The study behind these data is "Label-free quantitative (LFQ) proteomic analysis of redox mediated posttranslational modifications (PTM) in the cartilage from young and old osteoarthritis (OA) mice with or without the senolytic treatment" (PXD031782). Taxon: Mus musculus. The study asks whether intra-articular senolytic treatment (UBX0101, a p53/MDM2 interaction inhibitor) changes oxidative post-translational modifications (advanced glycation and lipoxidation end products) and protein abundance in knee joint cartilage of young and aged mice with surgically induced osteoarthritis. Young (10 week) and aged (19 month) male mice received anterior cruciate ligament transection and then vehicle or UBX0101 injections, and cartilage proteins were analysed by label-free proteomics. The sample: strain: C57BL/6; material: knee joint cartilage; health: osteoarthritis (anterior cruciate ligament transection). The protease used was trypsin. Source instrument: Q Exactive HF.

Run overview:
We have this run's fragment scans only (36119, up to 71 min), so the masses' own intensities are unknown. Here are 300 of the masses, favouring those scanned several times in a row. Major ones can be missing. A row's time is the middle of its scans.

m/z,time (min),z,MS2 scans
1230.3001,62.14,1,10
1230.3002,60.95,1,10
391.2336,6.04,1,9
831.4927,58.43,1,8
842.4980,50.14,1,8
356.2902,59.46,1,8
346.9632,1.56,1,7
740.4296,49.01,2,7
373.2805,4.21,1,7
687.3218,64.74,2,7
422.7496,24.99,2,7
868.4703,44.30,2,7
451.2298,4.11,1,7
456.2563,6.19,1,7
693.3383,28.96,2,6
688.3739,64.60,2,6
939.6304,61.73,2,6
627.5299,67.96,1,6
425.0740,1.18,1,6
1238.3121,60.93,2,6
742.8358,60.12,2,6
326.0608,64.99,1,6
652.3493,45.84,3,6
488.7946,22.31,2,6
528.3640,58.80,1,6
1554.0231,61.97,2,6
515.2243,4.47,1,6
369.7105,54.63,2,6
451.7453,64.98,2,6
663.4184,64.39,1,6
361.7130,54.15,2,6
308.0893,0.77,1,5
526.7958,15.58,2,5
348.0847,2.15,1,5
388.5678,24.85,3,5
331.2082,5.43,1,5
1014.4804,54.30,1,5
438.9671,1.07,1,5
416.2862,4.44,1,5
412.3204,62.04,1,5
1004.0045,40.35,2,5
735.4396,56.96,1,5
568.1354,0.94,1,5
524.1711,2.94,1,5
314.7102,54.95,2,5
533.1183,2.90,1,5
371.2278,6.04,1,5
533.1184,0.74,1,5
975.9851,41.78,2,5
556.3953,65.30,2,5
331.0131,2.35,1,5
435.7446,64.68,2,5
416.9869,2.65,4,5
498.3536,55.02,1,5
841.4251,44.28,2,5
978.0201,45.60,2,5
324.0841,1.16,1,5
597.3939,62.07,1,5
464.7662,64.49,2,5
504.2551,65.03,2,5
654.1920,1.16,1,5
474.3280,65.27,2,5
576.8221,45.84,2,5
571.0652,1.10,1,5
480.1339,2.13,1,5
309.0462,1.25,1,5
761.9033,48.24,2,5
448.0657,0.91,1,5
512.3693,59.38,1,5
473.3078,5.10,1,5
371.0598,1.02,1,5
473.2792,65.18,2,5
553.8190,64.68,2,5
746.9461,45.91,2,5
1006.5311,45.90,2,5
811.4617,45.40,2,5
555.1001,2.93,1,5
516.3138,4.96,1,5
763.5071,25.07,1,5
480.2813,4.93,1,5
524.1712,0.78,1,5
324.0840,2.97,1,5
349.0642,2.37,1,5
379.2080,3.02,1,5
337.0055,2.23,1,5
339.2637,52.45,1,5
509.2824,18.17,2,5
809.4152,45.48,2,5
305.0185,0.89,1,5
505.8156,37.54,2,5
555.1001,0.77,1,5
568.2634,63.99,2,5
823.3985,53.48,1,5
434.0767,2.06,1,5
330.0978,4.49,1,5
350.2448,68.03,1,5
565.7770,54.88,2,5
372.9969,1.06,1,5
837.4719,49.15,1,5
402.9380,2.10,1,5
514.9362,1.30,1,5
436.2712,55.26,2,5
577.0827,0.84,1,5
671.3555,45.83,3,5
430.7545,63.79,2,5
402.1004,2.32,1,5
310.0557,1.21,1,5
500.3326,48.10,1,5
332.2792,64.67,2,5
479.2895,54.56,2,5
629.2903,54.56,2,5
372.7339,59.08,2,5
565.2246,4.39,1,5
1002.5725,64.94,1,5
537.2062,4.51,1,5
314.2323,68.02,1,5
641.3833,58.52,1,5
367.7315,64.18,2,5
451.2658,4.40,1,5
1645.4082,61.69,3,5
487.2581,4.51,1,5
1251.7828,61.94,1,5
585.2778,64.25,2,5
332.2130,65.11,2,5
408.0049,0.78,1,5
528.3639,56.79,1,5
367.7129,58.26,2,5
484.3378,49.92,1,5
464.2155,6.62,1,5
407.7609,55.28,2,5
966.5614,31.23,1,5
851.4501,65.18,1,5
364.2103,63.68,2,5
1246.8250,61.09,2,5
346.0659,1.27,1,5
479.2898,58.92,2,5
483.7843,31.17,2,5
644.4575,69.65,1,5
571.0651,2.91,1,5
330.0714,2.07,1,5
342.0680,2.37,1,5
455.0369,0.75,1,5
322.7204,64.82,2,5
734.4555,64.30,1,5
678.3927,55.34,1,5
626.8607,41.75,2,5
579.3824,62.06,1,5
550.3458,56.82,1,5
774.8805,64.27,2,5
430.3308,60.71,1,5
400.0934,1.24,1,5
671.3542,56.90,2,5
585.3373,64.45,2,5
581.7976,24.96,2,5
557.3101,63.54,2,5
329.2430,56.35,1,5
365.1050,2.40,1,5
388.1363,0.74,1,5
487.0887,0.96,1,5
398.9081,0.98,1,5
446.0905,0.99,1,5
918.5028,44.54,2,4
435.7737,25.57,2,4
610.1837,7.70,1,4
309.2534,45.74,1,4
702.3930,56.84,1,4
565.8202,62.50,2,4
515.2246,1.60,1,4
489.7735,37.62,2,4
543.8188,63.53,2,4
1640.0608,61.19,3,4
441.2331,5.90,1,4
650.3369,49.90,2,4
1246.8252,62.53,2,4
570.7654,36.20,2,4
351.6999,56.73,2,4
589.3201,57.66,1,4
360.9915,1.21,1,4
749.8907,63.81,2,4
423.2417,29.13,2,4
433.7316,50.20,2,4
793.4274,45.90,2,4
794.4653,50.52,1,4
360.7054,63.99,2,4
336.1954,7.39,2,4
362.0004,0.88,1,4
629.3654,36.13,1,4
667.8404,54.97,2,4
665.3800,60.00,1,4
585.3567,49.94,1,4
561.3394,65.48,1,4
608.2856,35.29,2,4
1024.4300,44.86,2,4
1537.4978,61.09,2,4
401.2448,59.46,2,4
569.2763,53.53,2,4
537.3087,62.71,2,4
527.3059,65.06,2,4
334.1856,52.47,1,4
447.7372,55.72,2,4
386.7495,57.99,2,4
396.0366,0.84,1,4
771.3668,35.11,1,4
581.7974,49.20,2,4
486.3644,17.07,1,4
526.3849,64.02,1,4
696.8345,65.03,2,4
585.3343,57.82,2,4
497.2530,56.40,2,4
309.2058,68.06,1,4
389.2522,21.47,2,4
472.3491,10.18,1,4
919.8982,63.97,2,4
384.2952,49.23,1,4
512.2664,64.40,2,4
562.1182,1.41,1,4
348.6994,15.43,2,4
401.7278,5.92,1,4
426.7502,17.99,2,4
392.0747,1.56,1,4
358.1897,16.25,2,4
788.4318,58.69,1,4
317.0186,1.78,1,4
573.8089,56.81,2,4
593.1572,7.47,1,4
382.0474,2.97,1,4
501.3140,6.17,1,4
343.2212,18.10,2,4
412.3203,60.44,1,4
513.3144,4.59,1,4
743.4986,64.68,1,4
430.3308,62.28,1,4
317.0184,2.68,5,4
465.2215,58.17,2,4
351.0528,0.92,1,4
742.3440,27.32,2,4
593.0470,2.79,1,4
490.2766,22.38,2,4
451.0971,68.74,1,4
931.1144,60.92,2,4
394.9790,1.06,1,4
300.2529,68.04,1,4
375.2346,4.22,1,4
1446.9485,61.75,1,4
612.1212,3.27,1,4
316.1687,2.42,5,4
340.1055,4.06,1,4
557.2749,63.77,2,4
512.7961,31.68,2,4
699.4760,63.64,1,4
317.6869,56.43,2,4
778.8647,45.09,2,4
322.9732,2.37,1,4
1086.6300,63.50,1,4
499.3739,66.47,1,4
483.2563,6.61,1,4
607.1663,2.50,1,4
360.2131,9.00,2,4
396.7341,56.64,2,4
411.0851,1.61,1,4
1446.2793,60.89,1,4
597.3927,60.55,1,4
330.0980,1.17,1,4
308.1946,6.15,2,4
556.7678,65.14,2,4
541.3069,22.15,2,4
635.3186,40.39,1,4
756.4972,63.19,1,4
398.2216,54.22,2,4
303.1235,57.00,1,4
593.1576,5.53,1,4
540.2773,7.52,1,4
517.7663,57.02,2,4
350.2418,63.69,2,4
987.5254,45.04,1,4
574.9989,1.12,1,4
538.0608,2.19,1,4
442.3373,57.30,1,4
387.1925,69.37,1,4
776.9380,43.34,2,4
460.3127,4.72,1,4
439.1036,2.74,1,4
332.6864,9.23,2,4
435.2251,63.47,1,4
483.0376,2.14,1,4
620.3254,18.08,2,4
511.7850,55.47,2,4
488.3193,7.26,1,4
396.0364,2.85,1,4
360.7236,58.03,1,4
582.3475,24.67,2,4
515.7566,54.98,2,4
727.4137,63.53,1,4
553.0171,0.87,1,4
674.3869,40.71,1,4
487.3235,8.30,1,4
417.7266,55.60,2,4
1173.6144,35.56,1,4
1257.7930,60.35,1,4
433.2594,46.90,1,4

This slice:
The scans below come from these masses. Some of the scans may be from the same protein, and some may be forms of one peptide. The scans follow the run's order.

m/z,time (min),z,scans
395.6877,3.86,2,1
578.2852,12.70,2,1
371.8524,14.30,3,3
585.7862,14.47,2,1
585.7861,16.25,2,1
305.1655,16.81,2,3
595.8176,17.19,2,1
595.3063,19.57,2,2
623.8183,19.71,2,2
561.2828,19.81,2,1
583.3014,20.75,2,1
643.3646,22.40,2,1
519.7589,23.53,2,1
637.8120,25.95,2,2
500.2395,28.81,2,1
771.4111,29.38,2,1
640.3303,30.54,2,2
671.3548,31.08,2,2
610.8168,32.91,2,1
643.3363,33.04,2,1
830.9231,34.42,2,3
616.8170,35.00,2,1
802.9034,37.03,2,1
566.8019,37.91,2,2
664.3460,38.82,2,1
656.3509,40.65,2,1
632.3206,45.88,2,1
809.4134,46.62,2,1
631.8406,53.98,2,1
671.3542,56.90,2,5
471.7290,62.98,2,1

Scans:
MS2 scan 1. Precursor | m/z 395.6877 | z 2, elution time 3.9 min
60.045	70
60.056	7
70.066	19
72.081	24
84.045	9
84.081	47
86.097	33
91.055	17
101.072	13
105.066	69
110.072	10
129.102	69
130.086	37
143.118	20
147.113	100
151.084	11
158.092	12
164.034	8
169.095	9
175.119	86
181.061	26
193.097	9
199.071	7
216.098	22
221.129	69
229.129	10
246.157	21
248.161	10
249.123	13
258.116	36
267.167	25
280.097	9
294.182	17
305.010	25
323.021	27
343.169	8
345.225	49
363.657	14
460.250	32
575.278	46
Proposed peptides:
  SQDDVAR 98%
Protein: Collagen alpha-3(VI) chain (Col6a3, E9PWQ3)
Ion assignments:
a1: 60.045
V immonium: 72.081
Q-NH3 immonium: 84.045
Q immonium: 101.072
y1-NH3: 158.092
y1: 175.119
b2-NH3: 199.071
b2: 216.098
y2-NH3: 229.129
y2: 246.157
y6-H2O++: 343.169
y3: 345.225
y4: 460.250
y5: 575.278

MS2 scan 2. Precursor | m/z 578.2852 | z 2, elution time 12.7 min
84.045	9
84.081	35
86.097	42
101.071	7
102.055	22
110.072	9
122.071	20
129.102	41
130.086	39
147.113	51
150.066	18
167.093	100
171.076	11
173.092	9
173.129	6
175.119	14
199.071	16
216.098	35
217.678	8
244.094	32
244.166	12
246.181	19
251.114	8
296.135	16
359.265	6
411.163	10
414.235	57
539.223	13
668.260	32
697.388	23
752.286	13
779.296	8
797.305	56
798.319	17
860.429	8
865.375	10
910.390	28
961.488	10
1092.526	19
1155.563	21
Proposed peptides:
  (+57.02)-HTDQEELVK 60%
  H(+57.02)TDQEELVK 30%
Protein: Collagen alpha-3(VI) chain (Col6a3, E9PWQ3)
Ion assignments (first sequence):
E-H2O immonium: 84.045
K-NH3 immonium: 84.081
L/I immonium: 86.097
Q immonium: 101.071
E immonium: 102.055
H immonium: 110.072
y1-H2O: 129.102
y1-NH3: 130.086
y1: 147.113
a1: 167.093
int. DQ-CO: 216.098
int. DQ: 244.094
y2: 246.181
b2: 296.135
y3: 359.265
b3: 411.163
b4: 539.223
b5: 668.260
b6-H2O: 779.296
b6: 797.305
y7: 860.429
b7: 910.390
y8: 961.488
prec: 1155.563

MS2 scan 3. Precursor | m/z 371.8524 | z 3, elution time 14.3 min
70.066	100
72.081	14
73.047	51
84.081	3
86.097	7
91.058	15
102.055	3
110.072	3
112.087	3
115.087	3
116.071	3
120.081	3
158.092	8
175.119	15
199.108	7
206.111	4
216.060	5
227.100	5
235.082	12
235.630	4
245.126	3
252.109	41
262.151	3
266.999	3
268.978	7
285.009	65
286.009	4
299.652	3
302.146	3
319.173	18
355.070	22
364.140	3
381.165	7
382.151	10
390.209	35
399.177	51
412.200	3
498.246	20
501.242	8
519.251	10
Proposed peptides:
  NHFVPEAGSR 99%
Protein: Collagen alpha-3(VI) chain (Col6a3, E9PWQ3)
Ion assignments:
P immonium: 70.066
V immonium: 72.081
E immonium: 102.055
H immonium: 110.072
R-NH3 immonium: 112.087
F immonium: 120.081
y1-NH3: 158.092
y1: 175.119
b2-NH3: 235.082
y2-NH3: 245.126
b2: 252.109
y2: 262.151
y6-H2O++: 299.652
y3-NH3: 302.146
y3: 319.173
b3-H2O: 381.165
b3-NH3: 382.151
y4: 390.209
b3: 399.177
b4: 498.246
y5-H2O: 501.242
y5: 519.251

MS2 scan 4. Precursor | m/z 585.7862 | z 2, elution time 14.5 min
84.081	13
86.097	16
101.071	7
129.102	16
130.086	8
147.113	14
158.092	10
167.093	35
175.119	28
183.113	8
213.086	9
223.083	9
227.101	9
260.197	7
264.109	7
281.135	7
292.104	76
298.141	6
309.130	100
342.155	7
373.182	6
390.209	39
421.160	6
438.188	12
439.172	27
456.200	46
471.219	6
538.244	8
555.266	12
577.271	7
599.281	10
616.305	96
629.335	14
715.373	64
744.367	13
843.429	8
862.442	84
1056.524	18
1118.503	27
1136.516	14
Compared with scan 3, the neutral mass is about 57.02 Da heavier. The peaks in common include scan 3's y1 and y4. Moved by the same mass: scan 3's b2 to 309.130, b3 to 456.200, b4 to 555.266.
Proposed peptides:
  NH(+57.02)FVPEAGSR 75%
  (+57.02)-NHFVPEAGSR 15%
Protein: Collagen alpha-3(VI) chain (Col6a3, E9PWQ3)
Ion assignments (first sequence):
y1-NH3: 158.092
y1: 175.119
int. PE: 227.101
a2: 281.135
b2-NH3: 292.104
int. PEA: 298.141
b2: 309.130
int. H(+57.02)F: 342.155
y4-NH3: 373.182
y4: 390.209
b3-H2O: 438.188
b3-NH3: 439.172
b3: 456.200
b4-NH3: 538.244
b4: 555.266
prec-NH3++: 577.271
y6-NH3: 599.281
y6: 616.305
y7: 715.373
y8: 862.442
y9: 1056.524

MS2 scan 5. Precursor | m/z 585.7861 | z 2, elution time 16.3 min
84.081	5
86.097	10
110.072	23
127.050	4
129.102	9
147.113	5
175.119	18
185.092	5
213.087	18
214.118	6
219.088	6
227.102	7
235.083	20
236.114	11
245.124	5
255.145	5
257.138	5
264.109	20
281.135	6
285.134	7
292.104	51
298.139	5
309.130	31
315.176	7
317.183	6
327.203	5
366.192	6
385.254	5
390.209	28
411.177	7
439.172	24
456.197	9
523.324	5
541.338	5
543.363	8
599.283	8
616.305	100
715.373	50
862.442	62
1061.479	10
Proposed peptides:
  (+57.02)-NHFVPEAGSR 50%
  NH(+57.02)FVPEAGSR 25%
Protein: Collagen alpha-3(VI) chain (Col6a3, E9PWQ3), if the peptide is right
Ion assignments (first sequence):
H immonium: 110.072
y1: 175.119
int. PE: 227.102
y2-NH3: 245.124
int. HF-CO: 257.138
a2: 281.135
int. HF: 285.134
b2-NH3: 292.104
int. PEA: 298.139
b2: 309.130
y4: 390.209
b3-NH3: 439.172
b3: 456.197
y6-NH3: 599.283
y6: 616.305
y7: 715.373
y8: 862.442

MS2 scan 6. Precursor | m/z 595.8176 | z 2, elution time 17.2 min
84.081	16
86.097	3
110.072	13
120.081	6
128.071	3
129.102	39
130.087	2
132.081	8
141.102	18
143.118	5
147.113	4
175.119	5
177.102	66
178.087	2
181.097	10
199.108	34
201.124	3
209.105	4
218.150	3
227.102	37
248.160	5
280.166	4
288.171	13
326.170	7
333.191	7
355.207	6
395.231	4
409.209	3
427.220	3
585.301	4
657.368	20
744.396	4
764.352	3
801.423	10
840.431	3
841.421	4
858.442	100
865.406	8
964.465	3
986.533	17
Proposed peptides:
  (+57.02)-FKGGSPLNTGR 85%
Protein: Collagen alpha-3(VI) chain (Col6a3, E9PWQ3)
Ion assignments:
K-NH3 immonium: 84.081
L/I immonium: 86.097
F immonium: 120.081
y1: 175.119
a1: 177.102
b2: 333.191
y6: 657.368
b7: 744.396
y8: 801.423
b8-H2O: 840.431
b8-NH3: 841.421
b8: 858.442
y10: 986.533

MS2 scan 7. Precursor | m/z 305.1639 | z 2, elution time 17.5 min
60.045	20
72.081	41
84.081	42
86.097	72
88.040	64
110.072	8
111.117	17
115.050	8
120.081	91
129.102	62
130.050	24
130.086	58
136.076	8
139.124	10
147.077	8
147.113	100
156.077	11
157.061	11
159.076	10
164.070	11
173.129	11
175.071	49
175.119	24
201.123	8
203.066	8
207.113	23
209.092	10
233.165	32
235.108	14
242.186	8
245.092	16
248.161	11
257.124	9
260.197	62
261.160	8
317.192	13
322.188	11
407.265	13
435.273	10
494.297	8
Proposed peptides: unknown

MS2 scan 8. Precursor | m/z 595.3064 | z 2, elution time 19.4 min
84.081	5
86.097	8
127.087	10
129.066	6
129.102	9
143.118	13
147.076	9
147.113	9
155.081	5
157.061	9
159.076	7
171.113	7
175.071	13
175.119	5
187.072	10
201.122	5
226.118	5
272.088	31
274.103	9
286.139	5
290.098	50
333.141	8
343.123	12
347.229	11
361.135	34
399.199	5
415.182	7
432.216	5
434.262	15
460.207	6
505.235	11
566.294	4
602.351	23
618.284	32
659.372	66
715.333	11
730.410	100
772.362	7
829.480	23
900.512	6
Proposed peptides:
  SSDAVAGPASSLK 99%
Protein: Collagen alpha-3(VI) chain (Col6a3, E9PWQ3)
Ion assignments:
K-NH3 immonium: 84.081
L/I immonium: 86.097
int. GP-CO: 127.087
int. AG: 129.066
y1-H2O: 129.102
int. AV-CO: 143.118
a2: 147.076
y1: 147.113
int. GP: 155.081
b2-H2O: 157.061
int. AS: 159.076
int. AV: 171.113
b2: 175.071
int. DA: 187.072
int. SL: 201.122
int. AGP: 226.118
b3-H2O: 272.088
int. SDA: 274.103
int. DAV: 286.139
b3: 290.098
a4: 333.141
b4-H2O: 343.123
y3: 347.229
b4: 361.135
y4: 434.262
b5: 460.207
y6: 602.351
y7: 659.372
y8: 730.410
y9: 829.480
y10: 900.512

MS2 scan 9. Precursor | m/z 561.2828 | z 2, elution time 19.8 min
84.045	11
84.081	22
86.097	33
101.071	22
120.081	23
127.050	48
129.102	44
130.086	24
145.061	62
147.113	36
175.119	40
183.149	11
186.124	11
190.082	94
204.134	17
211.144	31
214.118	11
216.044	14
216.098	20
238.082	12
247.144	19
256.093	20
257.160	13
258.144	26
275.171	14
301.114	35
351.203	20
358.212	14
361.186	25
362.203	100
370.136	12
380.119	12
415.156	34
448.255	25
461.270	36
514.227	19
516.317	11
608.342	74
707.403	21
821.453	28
Proposed peptides:
  (+57.02)-DQNVFVSQK 75%
Protein: Collagen alpha-3(VI) chain (Col6a3, E9PWQ3), if the peptide is right
Ion assignments:
Q-NH3 immonium: 84.045
K-NH3 immonium: 84.081
Q immonium: 101.071
F immonium: 120.081
y1-H2O: 129.102
y1-NH3: 130.086
a1: 145.061
y1: 147.113
int. NV-CO: 186.124
int. NV: 214.118
int. SQ: 216.098
int. VF: 247.144
y2-H2O: 257.160
y2-NH3: 258.144
y2: 275.171
b2: 301.114
int. NVF: 361.186
y3: 362.203
b3: 415.156
y4: 461.270
b4: 514.227
y5: 608.342
y6: 707.403
y7: 821.453

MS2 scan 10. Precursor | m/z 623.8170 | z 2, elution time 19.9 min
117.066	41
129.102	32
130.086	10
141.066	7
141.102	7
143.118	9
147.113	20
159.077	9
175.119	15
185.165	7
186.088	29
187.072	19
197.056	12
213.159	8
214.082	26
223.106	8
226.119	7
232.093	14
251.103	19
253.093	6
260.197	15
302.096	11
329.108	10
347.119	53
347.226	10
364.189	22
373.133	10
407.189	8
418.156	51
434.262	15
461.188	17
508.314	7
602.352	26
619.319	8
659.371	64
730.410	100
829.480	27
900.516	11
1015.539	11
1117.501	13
Relative to scan 8, this peptide measures about 57.02 Da heavier. Recurring here: scan 8's y1, y3, y4, y6, y7, y8, y9 and y10. Shifted by that mass: scan 8's b2 to 232.093, b3 to 347.119, b4 to 418.156.
Proposed peptides:
  (+57.02)-SSDAVAGPASSLK 75%
Protein: Collagen alpha-3(VI) chain (Col6a3, E9PWQ3), if the peptide is right
Ion assignments:
a1: 117.066
y1-H2O: 129.102
y1-NH3: 130.086
int. AS-H2O: 141.066
y1: 147.113
int. AS: 159.077
int. DA: 187.072
b2-H2O: 214.082
int. AGP: 226.119
b2: 232.093
y2: 260.197
b3-H2O: 329.108
b3: 347.119
y3: 347.226
b4: 418.156
y4: 434.262
y6: 602.352
y7: 659.371
y8: 730.410
y9: 829.480
y10: 900.516
y11: 1015.539

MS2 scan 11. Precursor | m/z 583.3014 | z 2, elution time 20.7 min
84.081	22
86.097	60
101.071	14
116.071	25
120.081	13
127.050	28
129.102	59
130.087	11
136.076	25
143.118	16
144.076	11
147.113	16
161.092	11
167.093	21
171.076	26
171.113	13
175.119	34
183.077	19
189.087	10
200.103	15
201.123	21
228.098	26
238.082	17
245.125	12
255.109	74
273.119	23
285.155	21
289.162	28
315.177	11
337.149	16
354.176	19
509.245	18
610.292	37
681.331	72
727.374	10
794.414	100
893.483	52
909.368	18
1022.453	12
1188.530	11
Proposed peptides:
  (+57.02)-NTVIATGGYGR 70%
Protein: Succinate dehydrogenase [ubiquinone] flavoprotein subunit, mitochondrial (Sdha, Q8K2B3), if the peptide is right
Ion assignments:
L/I immonium: 86.097
Y immonium: 136.076
a1: 144.076
y1: 175.119
int. TV: 201.123
a2: 245.125
b2-H2O: 255.109
b2: 273.119
b3-H2O: 354.176
y5: 509.245
y6: 610.292
y7: 681.331
y8: 794.414
y9: 893.483

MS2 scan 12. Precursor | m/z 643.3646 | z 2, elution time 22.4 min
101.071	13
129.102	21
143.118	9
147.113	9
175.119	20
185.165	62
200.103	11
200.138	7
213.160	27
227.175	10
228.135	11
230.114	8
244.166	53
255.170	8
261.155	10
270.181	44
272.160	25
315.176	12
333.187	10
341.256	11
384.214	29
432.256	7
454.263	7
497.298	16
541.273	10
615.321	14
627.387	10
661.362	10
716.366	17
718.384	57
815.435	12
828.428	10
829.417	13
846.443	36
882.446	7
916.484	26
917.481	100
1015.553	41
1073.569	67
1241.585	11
Proposed peptides:
  VIGVAQGTQVTGR 99%
Protein: Proliferation-associated protein 2G4 (Pa2g4, P50580)
Ion assignments:
Q immonium: 101.071
y1: 175.119
a2: 185.165
int. AQ: 200.103
int. QV-CO: 200.138
b2: 213.160
int. QV: 228.135
int. TQ: 230.114
b3: 270.181
y3-H2O: 315.176
y3: 333.187
y4: 432.256
y6: 661.362
y7: 718.384
y8-H2O: 828.428
y8-NH3: 829.417
y8: 846.443
y9: 917.481
y11: 1073.569

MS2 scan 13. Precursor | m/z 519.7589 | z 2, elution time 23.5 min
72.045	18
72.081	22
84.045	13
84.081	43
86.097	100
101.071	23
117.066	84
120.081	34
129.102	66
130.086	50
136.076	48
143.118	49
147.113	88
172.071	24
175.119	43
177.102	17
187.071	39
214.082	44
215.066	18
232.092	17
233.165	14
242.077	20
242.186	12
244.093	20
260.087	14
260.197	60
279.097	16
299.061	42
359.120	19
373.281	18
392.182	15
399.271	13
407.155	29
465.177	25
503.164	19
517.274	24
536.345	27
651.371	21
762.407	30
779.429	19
Proposed peptides:
  (+57.02)-SDQDYILK 75%
Protein: Proliferation-associated protein 2G4 (Pa2g4, P50580), if the peptide is right
Ion assignments:
Q-NH3 immonium: 84.045
K-NH3 immonium: 84.081
L/I immonium: 86.097
Q immonium: 101.071
a1: 117.066
y1-H2O: 129.102
y1-NH3: 130.086
Y immonium: 136.076
y1: 147.113
a2: 232.092
b2-H2O: 242.077
y2-H2O: 242.186
int. DQ: 244.093
b2: 260.087
y2: 260.197
int. DY: 279.097
int. DQD: 359.120
y3: 373.281
int. DYI: 392.182
int. QDY: 407.155
y4: 536.345
y5: 651.371
y6-NH3: 762.407
y6: 779.429

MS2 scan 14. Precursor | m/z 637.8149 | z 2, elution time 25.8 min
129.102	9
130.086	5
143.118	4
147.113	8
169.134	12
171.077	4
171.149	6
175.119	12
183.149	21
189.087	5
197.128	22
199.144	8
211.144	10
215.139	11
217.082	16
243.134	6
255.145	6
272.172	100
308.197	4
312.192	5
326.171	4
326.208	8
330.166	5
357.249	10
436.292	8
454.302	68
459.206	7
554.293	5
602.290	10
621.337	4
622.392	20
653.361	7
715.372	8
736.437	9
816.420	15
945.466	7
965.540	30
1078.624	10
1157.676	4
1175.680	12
Proposed peptides:
  TDLQ(+0.98)TITNDPR 99%
Protein: Collagen alpha-3(VI) chain (Col6a3, E9PWQ3)
Ion assignments:
y1: 175.119
a2: 189.087
b2: 217.082
y2-NH3: 255.145
y2: 272.172
b3: 330.166
b4: 459.206
y5: 602.290
y6: 715.372
y7: 816.420
y8: 945.466

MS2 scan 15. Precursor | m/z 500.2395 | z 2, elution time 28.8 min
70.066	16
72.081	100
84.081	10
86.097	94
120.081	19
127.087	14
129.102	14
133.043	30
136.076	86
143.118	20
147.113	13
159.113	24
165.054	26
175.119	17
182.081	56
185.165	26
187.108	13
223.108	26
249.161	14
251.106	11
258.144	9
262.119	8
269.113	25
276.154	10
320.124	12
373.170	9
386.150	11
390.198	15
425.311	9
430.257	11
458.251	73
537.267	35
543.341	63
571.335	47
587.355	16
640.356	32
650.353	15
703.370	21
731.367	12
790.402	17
Proposed peptides:
  (+57.02)-RPFIC(+57.02)SY 60%
Protein: Bone marrow proteoglycan (Prg2, Q61878), if the peptide is right
Ion assignments:
P immonium: 70.066
L/I immonium: 86.097
F immonium: 120.081
C(cam) immonium: 133.043
Y immonium: 136.076
y1: 182.081
y2-H2O: 251.106
y2: 269.113
a3: 430.257
b3: 458.251
a4: 543.341
b4: 571.335
a5: 703.370
b5: 731.367

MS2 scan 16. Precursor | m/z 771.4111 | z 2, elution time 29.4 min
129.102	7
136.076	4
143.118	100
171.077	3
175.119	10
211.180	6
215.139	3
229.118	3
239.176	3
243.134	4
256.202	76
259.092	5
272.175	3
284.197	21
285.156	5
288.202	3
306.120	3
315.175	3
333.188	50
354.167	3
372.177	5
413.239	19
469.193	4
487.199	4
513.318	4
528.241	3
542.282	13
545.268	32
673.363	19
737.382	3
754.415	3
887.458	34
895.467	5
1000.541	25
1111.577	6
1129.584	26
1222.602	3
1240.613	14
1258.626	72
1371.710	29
Proposed peptides:
  (+57.02)-IIEELDVKPDGTR 85%
Protein: Collagen alpha-3(VI) chain (Col6a3, E9PWQ3)
Ion assignments:
a1: 143.118
y1: 175.119
int. IE-CO: 215.139
int. LD: 229.118
int. IE: 243.134
a2: 256.202
int. EE: 259.092
b2: 284.197
y3-H2O: 315.175
y3: 333.188
int. IEE-H2O: 354.167
int. IEE: 372.177
b3: 413.239
y5-NH3: 528.241
b4: 542.282
y5: 545.268
y6: 673.363
y7-H2O: 754.415
y8: 887.458
y9: 1000.541
y10-H2O: 1111.577
y10: 1129.584
y11-H2O: 1240.613
y11: 1258.626
y12: 1371.710

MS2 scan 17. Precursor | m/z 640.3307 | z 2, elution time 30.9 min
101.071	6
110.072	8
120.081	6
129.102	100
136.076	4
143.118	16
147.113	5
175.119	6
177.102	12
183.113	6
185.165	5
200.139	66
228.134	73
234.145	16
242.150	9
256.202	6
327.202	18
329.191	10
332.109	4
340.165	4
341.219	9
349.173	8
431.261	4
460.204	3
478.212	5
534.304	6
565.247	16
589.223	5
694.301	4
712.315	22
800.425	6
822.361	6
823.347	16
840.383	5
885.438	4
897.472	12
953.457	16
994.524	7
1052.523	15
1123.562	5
Proposed peptides:
  (+57.02)-VAVIQFSEDSK 85%
Protein: Collagen alpha-3(VI) chain (Col6a3, E9PWQ3)
Ion assignments:
Q immonium: 101.071
F immonium: 120.081
a1: 129.102
y1: 147.113
a2: 200.139
b2: 228.134
y2: 234.145
int. IQ: 242.150
b3: 327.202
int. SED: 332.109
int. VIQ: 341.219
y3: 349.173
y4-H2O: 460.204
y4: 478.212
y5: 565.247
y6-H2O: 694.301
y6: 712.315
y7-H2O: 822.361
y7-NH3: 823.347
y8: 953.457
y9: 1052.523
y10: 1123.562

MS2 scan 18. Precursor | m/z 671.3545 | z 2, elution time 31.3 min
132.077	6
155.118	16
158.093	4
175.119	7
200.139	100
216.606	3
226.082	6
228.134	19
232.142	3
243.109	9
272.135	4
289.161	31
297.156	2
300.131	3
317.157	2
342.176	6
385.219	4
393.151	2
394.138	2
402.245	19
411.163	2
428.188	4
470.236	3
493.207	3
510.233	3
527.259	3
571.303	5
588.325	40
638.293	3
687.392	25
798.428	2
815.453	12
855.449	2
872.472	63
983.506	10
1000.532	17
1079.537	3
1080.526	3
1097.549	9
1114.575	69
Proposed peptides:
  (+57.02)-GINQGQVWIGGR 65%
Protein: Bone marrow proteoglycan (Prg2, Q61878), if the peptide is right
Ion assignments:
y1-NH3: 158.093
y1: 175.119
a2: 200.139
b2: 228.134
y2: 232.142
int. NQ: 243.109
y3-NH3: 272.135
y3: 289.161
int. NQG: 300.131
b3: 342.176
y4-NH3: 385.219
y4: 402.245
int. NQGQ: 428.188
b4: 470.236
b5-NH3: 510.233
b5: 527.259
y5-NH3: 571.303
y5: 588.325
b6-NH3: 638.293
y6: 687.392
y7-NH3: 798.428
y7: 815.453
y8-NH3: 855.449
y8: 872.472
y9-NH3: 983.506
y9: 1000.532
y10-NH3: 1097.549
y10: 1114.575

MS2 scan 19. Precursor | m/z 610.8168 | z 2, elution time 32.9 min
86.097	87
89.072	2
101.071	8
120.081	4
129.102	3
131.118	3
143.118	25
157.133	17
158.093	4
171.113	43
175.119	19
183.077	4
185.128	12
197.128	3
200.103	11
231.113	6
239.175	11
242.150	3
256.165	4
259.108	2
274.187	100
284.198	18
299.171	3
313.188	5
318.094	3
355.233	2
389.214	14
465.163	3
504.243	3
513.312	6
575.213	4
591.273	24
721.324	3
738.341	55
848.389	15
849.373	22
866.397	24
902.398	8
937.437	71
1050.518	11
Proposed peptides:
  VAIAQFSDDVR 99%
Protein: Collagen alpha-3(VI) chain (Col6a3, E9PWQ3)
Ion assignments:
L/I immonium: 86.097
Q immonium: 101.071
F immonium: 120.081
a2: 143.118
int. AI-CO: 157.133
y1-NH3: 158.093
b2: 171.113
y1: 175.119
int. AI: 185.128
int. AQ: 200.103
int. AIA: 256.165
y2: 274.187
b3: 284.198
int. IAQ: 313.188
int. SDD: 318.094
b4: 355.233
y3: 389.214
int. FSDD: 465.163
y4: 504.243
y5: 591.273
y6: 738.341
y7-H2O: 848.389
y7-NH3: 849.373
y7: 866.397
y8: 937.437
y9: 1050.518

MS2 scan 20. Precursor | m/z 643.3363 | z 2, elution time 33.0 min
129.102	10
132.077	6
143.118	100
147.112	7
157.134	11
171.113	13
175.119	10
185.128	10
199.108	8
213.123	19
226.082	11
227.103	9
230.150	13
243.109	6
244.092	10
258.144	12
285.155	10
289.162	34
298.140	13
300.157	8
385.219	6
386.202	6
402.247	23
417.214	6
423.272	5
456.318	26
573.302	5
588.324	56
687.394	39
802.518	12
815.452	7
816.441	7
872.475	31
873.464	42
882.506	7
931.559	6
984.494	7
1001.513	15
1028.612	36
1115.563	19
Proposed peptides:
  GINQGQ(+0.98)VWIGGR 70%
  GINQ(+0.98)GQVWIGGR 25%
Protein: Bone marrow proteoglycan (Prg2, Q61878)
Ion assignments (first sequence):
a2: 143.118
b2: 171.113
y1: 175.119
int. NQ: 243.109
b3: 285.155
y3: 289.162
y4-NH3: 385.219
y4: 402.247
y5: 588.324
y6: 687.394
y7: 816.441
y8: 873.464
y9-NH3: 984.494
y9: 1001.513
y10: 1115.563

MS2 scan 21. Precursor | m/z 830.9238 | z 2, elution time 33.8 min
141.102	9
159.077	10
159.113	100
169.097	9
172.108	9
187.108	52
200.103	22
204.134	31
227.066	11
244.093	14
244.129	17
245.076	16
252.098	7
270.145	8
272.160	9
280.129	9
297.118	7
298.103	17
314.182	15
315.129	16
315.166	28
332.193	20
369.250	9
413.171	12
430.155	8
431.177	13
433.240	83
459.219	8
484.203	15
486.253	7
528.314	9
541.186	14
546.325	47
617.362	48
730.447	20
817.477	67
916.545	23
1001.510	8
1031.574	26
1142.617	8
Proposed peptides: not identified

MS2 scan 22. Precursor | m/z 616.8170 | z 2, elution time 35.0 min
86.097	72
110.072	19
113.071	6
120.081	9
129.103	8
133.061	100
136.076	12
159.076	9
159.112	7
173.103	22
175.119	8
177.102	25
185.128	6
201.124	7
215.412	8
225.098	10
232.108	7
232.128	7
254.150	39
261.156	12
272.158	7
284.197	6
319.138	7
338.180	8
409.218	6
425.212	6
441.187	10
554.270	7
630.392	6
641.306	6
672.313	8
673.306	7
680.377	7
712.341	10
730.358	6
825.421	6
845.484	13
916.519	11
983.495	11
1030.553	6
Proposed peptides:
  GTLASIHSFSVN 75%
Protein: Bone marrow proteoglycan (Prg2, Q61878), if the peptide is right
Ion assignments:
L/I immonium: 86.097
H immonium: 110.072
F immonium: 120.081
y1: 133.061
b2: 159.076
int. LA: 185.128
int. SI: 201.124
int. HS: 225.098
y2: 232.128
b3-H2O: 254.150
b3: 272.158
int. SIH: 338.180
int. ASIH: 409.218
int. SIHS: 425.212
y6-H2O: 672.313
y6-NH3: 673.306
b7: 680.377
b10-H2O: 983.495

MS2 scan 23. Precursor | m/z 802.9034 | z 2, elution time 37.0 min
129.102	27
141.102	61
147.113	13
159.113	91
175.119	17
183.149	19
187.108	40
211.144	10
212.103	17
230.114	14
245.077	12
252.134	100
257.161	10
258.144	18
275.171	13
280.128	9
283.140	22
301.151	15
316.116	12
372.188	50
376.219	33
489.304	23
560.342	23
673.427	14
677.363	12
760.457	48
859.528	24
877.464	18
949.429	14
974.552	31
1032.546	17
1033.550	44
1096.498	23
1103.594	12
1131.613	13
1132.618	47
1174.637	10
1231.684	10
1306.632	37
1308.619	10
Proposed peptides:
  SVEDAQ(+0.98)DVSLALTQK 99%
Protein: Collagen alpha-3(VI) chain (Col6a3, E9PWQ3)
Ion assignments:
y1-H2O: 129.102
y1: 147.113
a2: 159.113
b2: 187.108
y2-H2O: 257.161
y2-NH3: 258.144
y2: 275.171
int. EDA: 316.116
y3: 376.219
y4: 489.304
y5: 560.342
y6: 673.427
y7: 760.457
y8: 859.528
y9: 974.552
y10: 1103.594
y11: 1174.637

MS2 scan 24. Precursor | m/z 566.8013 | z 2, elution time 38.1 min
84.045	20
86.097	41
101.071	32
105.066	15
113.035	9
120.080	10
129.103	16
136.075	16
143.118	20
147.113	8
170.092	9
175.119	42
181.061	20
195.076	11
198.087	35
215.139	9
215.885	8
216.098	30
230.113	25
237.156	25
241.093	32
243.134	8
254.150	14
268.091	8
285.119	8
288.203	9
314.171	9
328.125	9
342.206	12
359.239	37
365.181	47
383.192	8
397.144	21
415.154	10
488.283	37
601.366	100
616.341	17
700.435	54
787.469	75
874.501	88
Proposed peptides:
  (+43.01)-SQSSVLEAIR 90%
Protein: Collagen alpha-3(VI) chain (Col6a3, E9PWQ3)
Ion assignments:
E-H2O immonium: 84.045
L/I immonium: 86.097
Q immonium: 101.071
y1: 175.119
int. QS-H2O: 198.087
int. LE-CO: 215.139
int. QS: 216.098
b2-H2O: 241.093
int. LE: 243.134
y2: 288.203
int. LEA: 314.171
b3-H2O: 328.125
y6-NH3++: 342.206
y3: 359.239
b4-H2O: 415.154
y4: 488.283
y5: 601.366
y6: 700.435
y7: 787.469
y8: 874.501

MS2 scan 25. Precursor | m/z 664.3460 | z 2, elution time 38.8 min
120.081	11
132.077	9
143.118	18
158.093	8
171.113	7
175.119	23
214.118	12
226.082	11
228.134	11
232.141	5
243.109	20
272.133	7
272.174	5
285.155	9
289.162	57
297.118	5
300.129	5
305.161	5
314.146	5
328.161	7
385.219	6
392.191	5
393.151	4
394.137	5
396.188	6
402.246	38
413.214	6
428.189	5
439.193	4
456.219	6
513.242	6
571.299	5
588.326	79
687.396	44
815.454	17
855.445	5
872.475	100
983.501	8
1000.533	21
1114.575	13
Proposed peptides:
  (+43.01)-GINQGQVWIGGR 85%
Protein: Bone marrow proteoglycan (Prg2, Q61878)
Ion assignments:
int. IG-CO: 143.118
y1-NH3: 158.093
int. IG: 171.113
y1: 175.119
b2: 214.118
int. IN: 228.134
y2: 232.141
int. NQ: 243.109
y3-NH3: 272.133
int. GQV: 285.155
y3: 289.162
int. NQG: 300.129
int. QGQ: 314.146
b3: 328.161
y4-NH3: 385.219
y4: 402.246
int. INQG: 413.214
int. NQGQ: 428.189
b4-NH3: 439.193
b4: 456.219
b5: 513.242
y5-NH3: 571.299
y5: 588.326
y6: 687.396
y7: 815.454
y8-NH3: 855.445
y8: 872.475
y9-NH3: 983.501
y9: 1000.533
y10: 1114.575

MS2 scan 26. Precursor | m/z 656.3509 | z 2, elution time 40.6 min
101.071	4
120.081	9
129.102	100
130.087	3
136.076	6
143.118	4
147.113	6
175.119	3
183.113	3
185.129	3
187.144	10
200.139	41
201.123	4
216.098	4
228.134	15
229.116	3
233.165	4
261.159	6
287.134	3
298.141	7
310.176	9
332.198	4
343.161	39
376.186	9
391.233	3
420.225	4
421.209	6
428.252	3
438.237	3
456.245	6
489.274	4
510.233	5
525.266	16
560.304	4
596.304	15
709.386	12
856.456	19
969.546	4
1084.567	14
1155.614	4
Proposed peptides:
  (+57.02)-VADIFLASQYK 85%
Protein: Phospholipase B-like 1 (Plbd1, Q8VCI0)
Ion assignments:
Q immonium: 101.071
F immonium: 120.081
a1: 129.102
y1-NH3: 130.087
Y immonium: 136.076
y1: 147.113
int. LA: 185.129
a2: 200.139
int. DI-CO: 201.123
int. SQ: 216.098
b2: 228.134
int. DI: 229.116
int. IF-CO: 233.165
int. IF: 261.159
int. ASQ: 287.134
y2: 310.176
int. FLA: 332.198
b3: 343.161
int. DIF: 376.186
y3-H2O: 420.225
y3-NH3: 421.209
a4: 428.252
y3: 438.237
b4: 456.245
int. DIFL: 489.274
y4: 525.266
y5: 596.304
y6: 709.386
y7: 856.456
y8: 969.546
y9: 1084.567
y10: 1155.614

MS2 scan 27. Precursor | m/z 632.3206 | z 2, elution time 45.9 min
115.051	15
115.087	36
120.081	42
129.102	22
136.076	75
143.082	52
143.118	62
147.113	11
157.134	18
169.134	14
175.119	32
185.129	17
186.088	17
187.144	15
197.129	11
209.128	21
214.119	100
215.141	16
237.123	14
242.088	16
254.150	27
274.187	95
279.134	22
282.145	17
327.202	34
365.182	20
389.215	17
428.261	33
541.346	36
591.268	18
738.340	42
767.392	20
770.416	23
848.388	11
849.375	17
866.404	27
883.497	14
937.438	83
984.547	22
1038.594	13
Compared with scan 19, this peptide measures about 43.01 Da heavier. The peaks in common include that scan's y1, y2, y3, y5, y6, y7 and y8. Moved by the same mass: scan 19's b2 to 214.119, b3 to 327.202.
Proposed peptides:
  (+43.01)-VAIAQFSDDVR 85%
Protein: Collagen alpha-3(VI) chain (Col6a3, E9PWQ3)
Ion assignments:
a1: 115.087
F immonium: 120.081
b1: 143.082
int. AI-CO: 157.134
y1: 175.119
int. AI: 185.129
b2: 214.119
y2: 274.187
b3: 327.202
y3: 389.215
y5: 591.268
y6: 738.340
y7-H2O: 848.388
y7-NH3: 849.375
y7: 866.404
y8: 937.438

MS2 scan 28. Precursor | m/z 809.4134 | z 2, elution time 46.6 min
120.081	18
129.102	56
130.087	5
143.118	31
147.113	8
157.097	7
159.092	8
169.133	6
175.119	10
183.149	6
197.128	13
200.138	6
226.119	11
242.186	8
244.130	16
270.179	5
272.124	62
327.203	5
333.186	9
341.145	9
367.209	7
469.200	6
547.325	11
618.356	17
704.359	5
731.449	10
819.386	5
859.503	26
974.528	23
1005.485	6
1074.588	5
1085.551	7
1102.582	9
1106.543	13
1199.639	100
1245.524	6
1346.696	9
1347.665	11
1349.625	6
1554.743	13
Proposed peptides:
  (+57.02)-VDFPQDQLATLTGR 85%
Protein: Malate dehydrogenase, mitochondrial (Mdh2, P08249)
Ion assignments:
F immonium: 120.081
a1: 129.102
b1: 157.097
y1: 175.119
int. PQ: 226.119
a2: 244.130
b2: 272.124
y3: 333.186
int. PQD: 341.145
int. PQDQ: 469.200
y5: 547.325
y6: 618.356
y7: 731.449
y8: 859.503
y9: 974.528
y10-NH3: 1085.551
y10: 1102.582
y11: 1199.639
y12: 1346.696

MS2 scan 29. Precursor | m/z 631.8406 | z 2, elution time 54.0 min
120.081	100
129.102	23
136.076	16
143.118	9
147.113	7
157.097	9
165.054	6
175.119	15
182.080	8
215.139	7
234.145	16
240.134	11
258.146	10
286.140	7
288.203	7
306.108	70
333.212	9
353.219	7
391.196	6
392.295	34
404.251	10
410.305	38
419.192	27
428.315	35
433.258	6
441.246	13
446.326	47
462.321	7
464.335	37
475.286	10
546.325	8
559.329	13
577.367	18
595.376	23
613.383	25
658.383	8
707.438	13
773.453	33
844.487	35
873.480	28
Proposed peptides:
  (+43.01)-DFLAGGIAAAVSK 85%
Protein: ADP/ATP translocase 1 (Slc25a4, P48962)
Ion assignments:
F immonium: 120.081
y1-H2O: 129.102
y1: 147.113
y2: 234.145
int. AVS-H2O: 240.134
int. AVS: 258.146
b2: 306.108
y3: 333.212
a3: 391.196
y4: 404.251
b3: 419.192
y5: 475.286
y6: 546.325
y9: 773.453
y10: 844.487

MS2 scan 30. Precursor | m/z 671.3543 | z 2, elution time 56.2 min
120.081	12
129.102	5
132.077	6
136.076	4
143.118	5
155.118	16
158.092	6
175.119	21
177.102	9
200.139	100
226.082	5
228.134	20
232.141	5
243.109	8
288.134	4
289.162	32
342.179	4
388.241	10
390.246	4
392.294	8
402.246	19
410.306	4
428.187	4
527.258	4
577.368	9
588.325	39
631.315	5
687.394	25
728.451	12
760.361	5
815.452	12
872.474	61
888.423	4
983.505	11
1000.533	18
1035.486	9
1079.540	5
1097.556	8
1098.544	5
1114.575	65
Against scan 25, the neutral mass is about 14.02 Da heavier. Shared peaks include that scan's y3, y4, y5, y6, y7, y8, y9 and y10. Shifted by that mass: scan 25's b2 to 228.134, b3 to 342.179, b5 to 527.258.
Proposed peptides:
  (+57.02)-GINQGQVWIGGR 65%
Protein: Bone marrow proteoglycan (Prg2, Q61878), if the peptide is right
Ion assignments:
y1-NH3: 158.092
y1: 175.119
a2: 200.139
b2: 228.134
y2: 232.141
int. NQ: 243.109
y3: 289.162
b3: 342.179
y4: 402.246
int. NQGQ: 428.187
b5: 527.258
y5: 588.325
y6: 687.394
y7: 815.452
y8: 872.474
y9-NH3: 983.505
y9: 1000.533
y10-NH3: 1097.556
y10: 1114.575

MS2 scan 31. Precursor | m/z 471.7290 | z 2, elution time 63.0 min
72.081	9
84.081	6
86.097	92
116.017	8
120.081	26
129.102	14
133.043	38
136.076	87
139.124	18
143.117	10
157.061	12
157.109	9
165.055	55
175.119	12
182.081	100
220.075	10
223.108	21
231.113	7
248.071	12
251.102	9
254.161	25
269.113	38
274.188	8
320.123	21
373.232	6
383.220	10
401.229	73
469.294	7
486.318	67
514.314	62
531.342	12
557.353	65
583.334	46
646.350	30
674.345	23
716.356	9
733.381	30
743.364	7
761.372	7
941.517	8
Proposed peptides:
  RPFIC(+57.02)SY 98%
Protein: Bone marrow proteoglycan (Prg2, Q61878)
Ion assignments:
L/I immonium: 86.097
F immonium: 120.081
C(cam) immonium: 133.043
Y immonium: 136.076
y1: 182.081
int. C(+57.02)S-CO: 220.075
int. C(+57.02)S: 248.071
y2-H2O: 251.102
b2: 254.161
y2: 269.113
a3: 373.232
b3-H2O: 383.220
b3: 401.229
a4: 486.318
b4: 514.314
a5: 646.350
b5: 674.345
a6: 733.381
b6-H2O: 743.364
b6: 761.372

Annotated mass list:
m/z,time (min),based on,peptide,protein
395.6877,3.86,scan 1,SQDDVAR,Col6a3
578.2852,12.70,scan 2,(+57.02)-HTDQEELVK (site uncertain),Col6a3
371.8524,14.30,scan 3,NHFVPEAGSR,Col6a3
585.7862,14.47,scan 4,NH(+57.02)FVPEAGSR (site uncertain),Col6a3
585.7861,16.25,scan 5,(+57.02)-NHFVPEAGSR (only a guess),"Col6a3, if the peptide is right"
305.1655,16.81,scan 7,unknown,-
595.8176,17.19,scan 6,(+57.02)-FKGGSPLNTGR,Col6a3
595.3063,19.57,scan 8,SSDAVAGPASSLK,Col6a3
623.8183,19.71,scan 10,(+57.02)-SSDAVAGPASSLK (uncertain),"Col6a3, if the peptide is right"
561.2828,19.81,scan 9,(+57.02)-DQNVFVSQK (uncertain),"Col6a3, if the peptide is right"
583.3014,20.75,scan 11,(+57.02)-NTVIATGGYGR (uncertain),"Sdha, if the peptide is right"
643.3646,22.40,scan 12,VIGVAQGTQVTGR,Pa2g4
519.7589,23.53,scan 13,(+57.02)-SDQDYILK (uncertain),"Pa2g4, if the peptide is right"
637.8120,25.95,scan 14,TDLQ(+0.98)TITNDPR,Col6a3
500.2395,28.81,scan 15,(+57.02)-RPFIC(+57.02)SY (uncertain),"Prg2, if the peptide is right"
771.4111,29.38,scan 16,(+57.02)-IIEELDVKPDGTR,Col6a3
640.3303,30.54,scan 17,(+57.02)-VAVIQFSEDSK,Col6a3
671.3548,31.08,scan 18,(+57.02)-GINQGQVWIGGR (uncertain),"Prg2, if the peptide is right"
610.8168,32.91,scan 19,VAIAQFSDDVR,Col6a3
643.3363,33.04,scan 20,GINQGQ(+0.98)VWIGGR (site uncertain),Prg2
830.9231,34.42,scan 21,unknown,-
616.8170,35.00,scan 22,GTLASIHSFSVN (uncertain),"Prg2, if the peptide is right"
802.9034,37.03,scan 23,SVEDAQ(+0.98)DVSLALTQK,Col6a3
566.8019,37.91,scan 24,(+43.01)-SQSSVLEAIR,Col6a3
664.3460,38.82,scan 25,(+43.01)-GINQGQVWIGGR,Prg2
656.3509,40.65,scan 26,(+57.02)-VADIFLASQYK,Plbd1
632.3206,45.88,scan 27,(+43.01)-VAIAQFSDDVR,Col6a3
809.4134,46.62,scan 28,(+57.02)-VDFPQDQLATLTGR,Mdh2
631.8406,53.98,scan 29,(+43.01)-DFLAGGIAAAVSK,Slc25a4
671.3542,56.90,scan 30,(+57.02)-GINQGQVWIGGR (uncertain),"Prg2, if the peptide is right"
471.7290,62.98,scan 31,RPFIC(+57.02)SY,Prg2

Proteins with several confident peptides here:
- Scans 1, 2, 3, 4, 6, 8, 14, 16, 17, 19, 23, 24 and 27: 11 peptides of Collagen alpha-3(VI) chain (Col6a3, E9PWQ3). These scans cover residues 861-884, 951-963, 1268-1278, 1369-1377, 1492-1501, 1505-1515, 1549-1555, 1578-1588, 1726-1735 and 1752-1766 of its 3284 residues. Scans 5, 9 and 10 may belong here too.
- Scans 20, 25 and 31: 2 peptides of Bone marrow proteoglycan (Prg2, Q61878). These scans cover residues 152-163 and 217-223 of its 223 residues. Scans 15, 18, 22 and 30 may belong here too.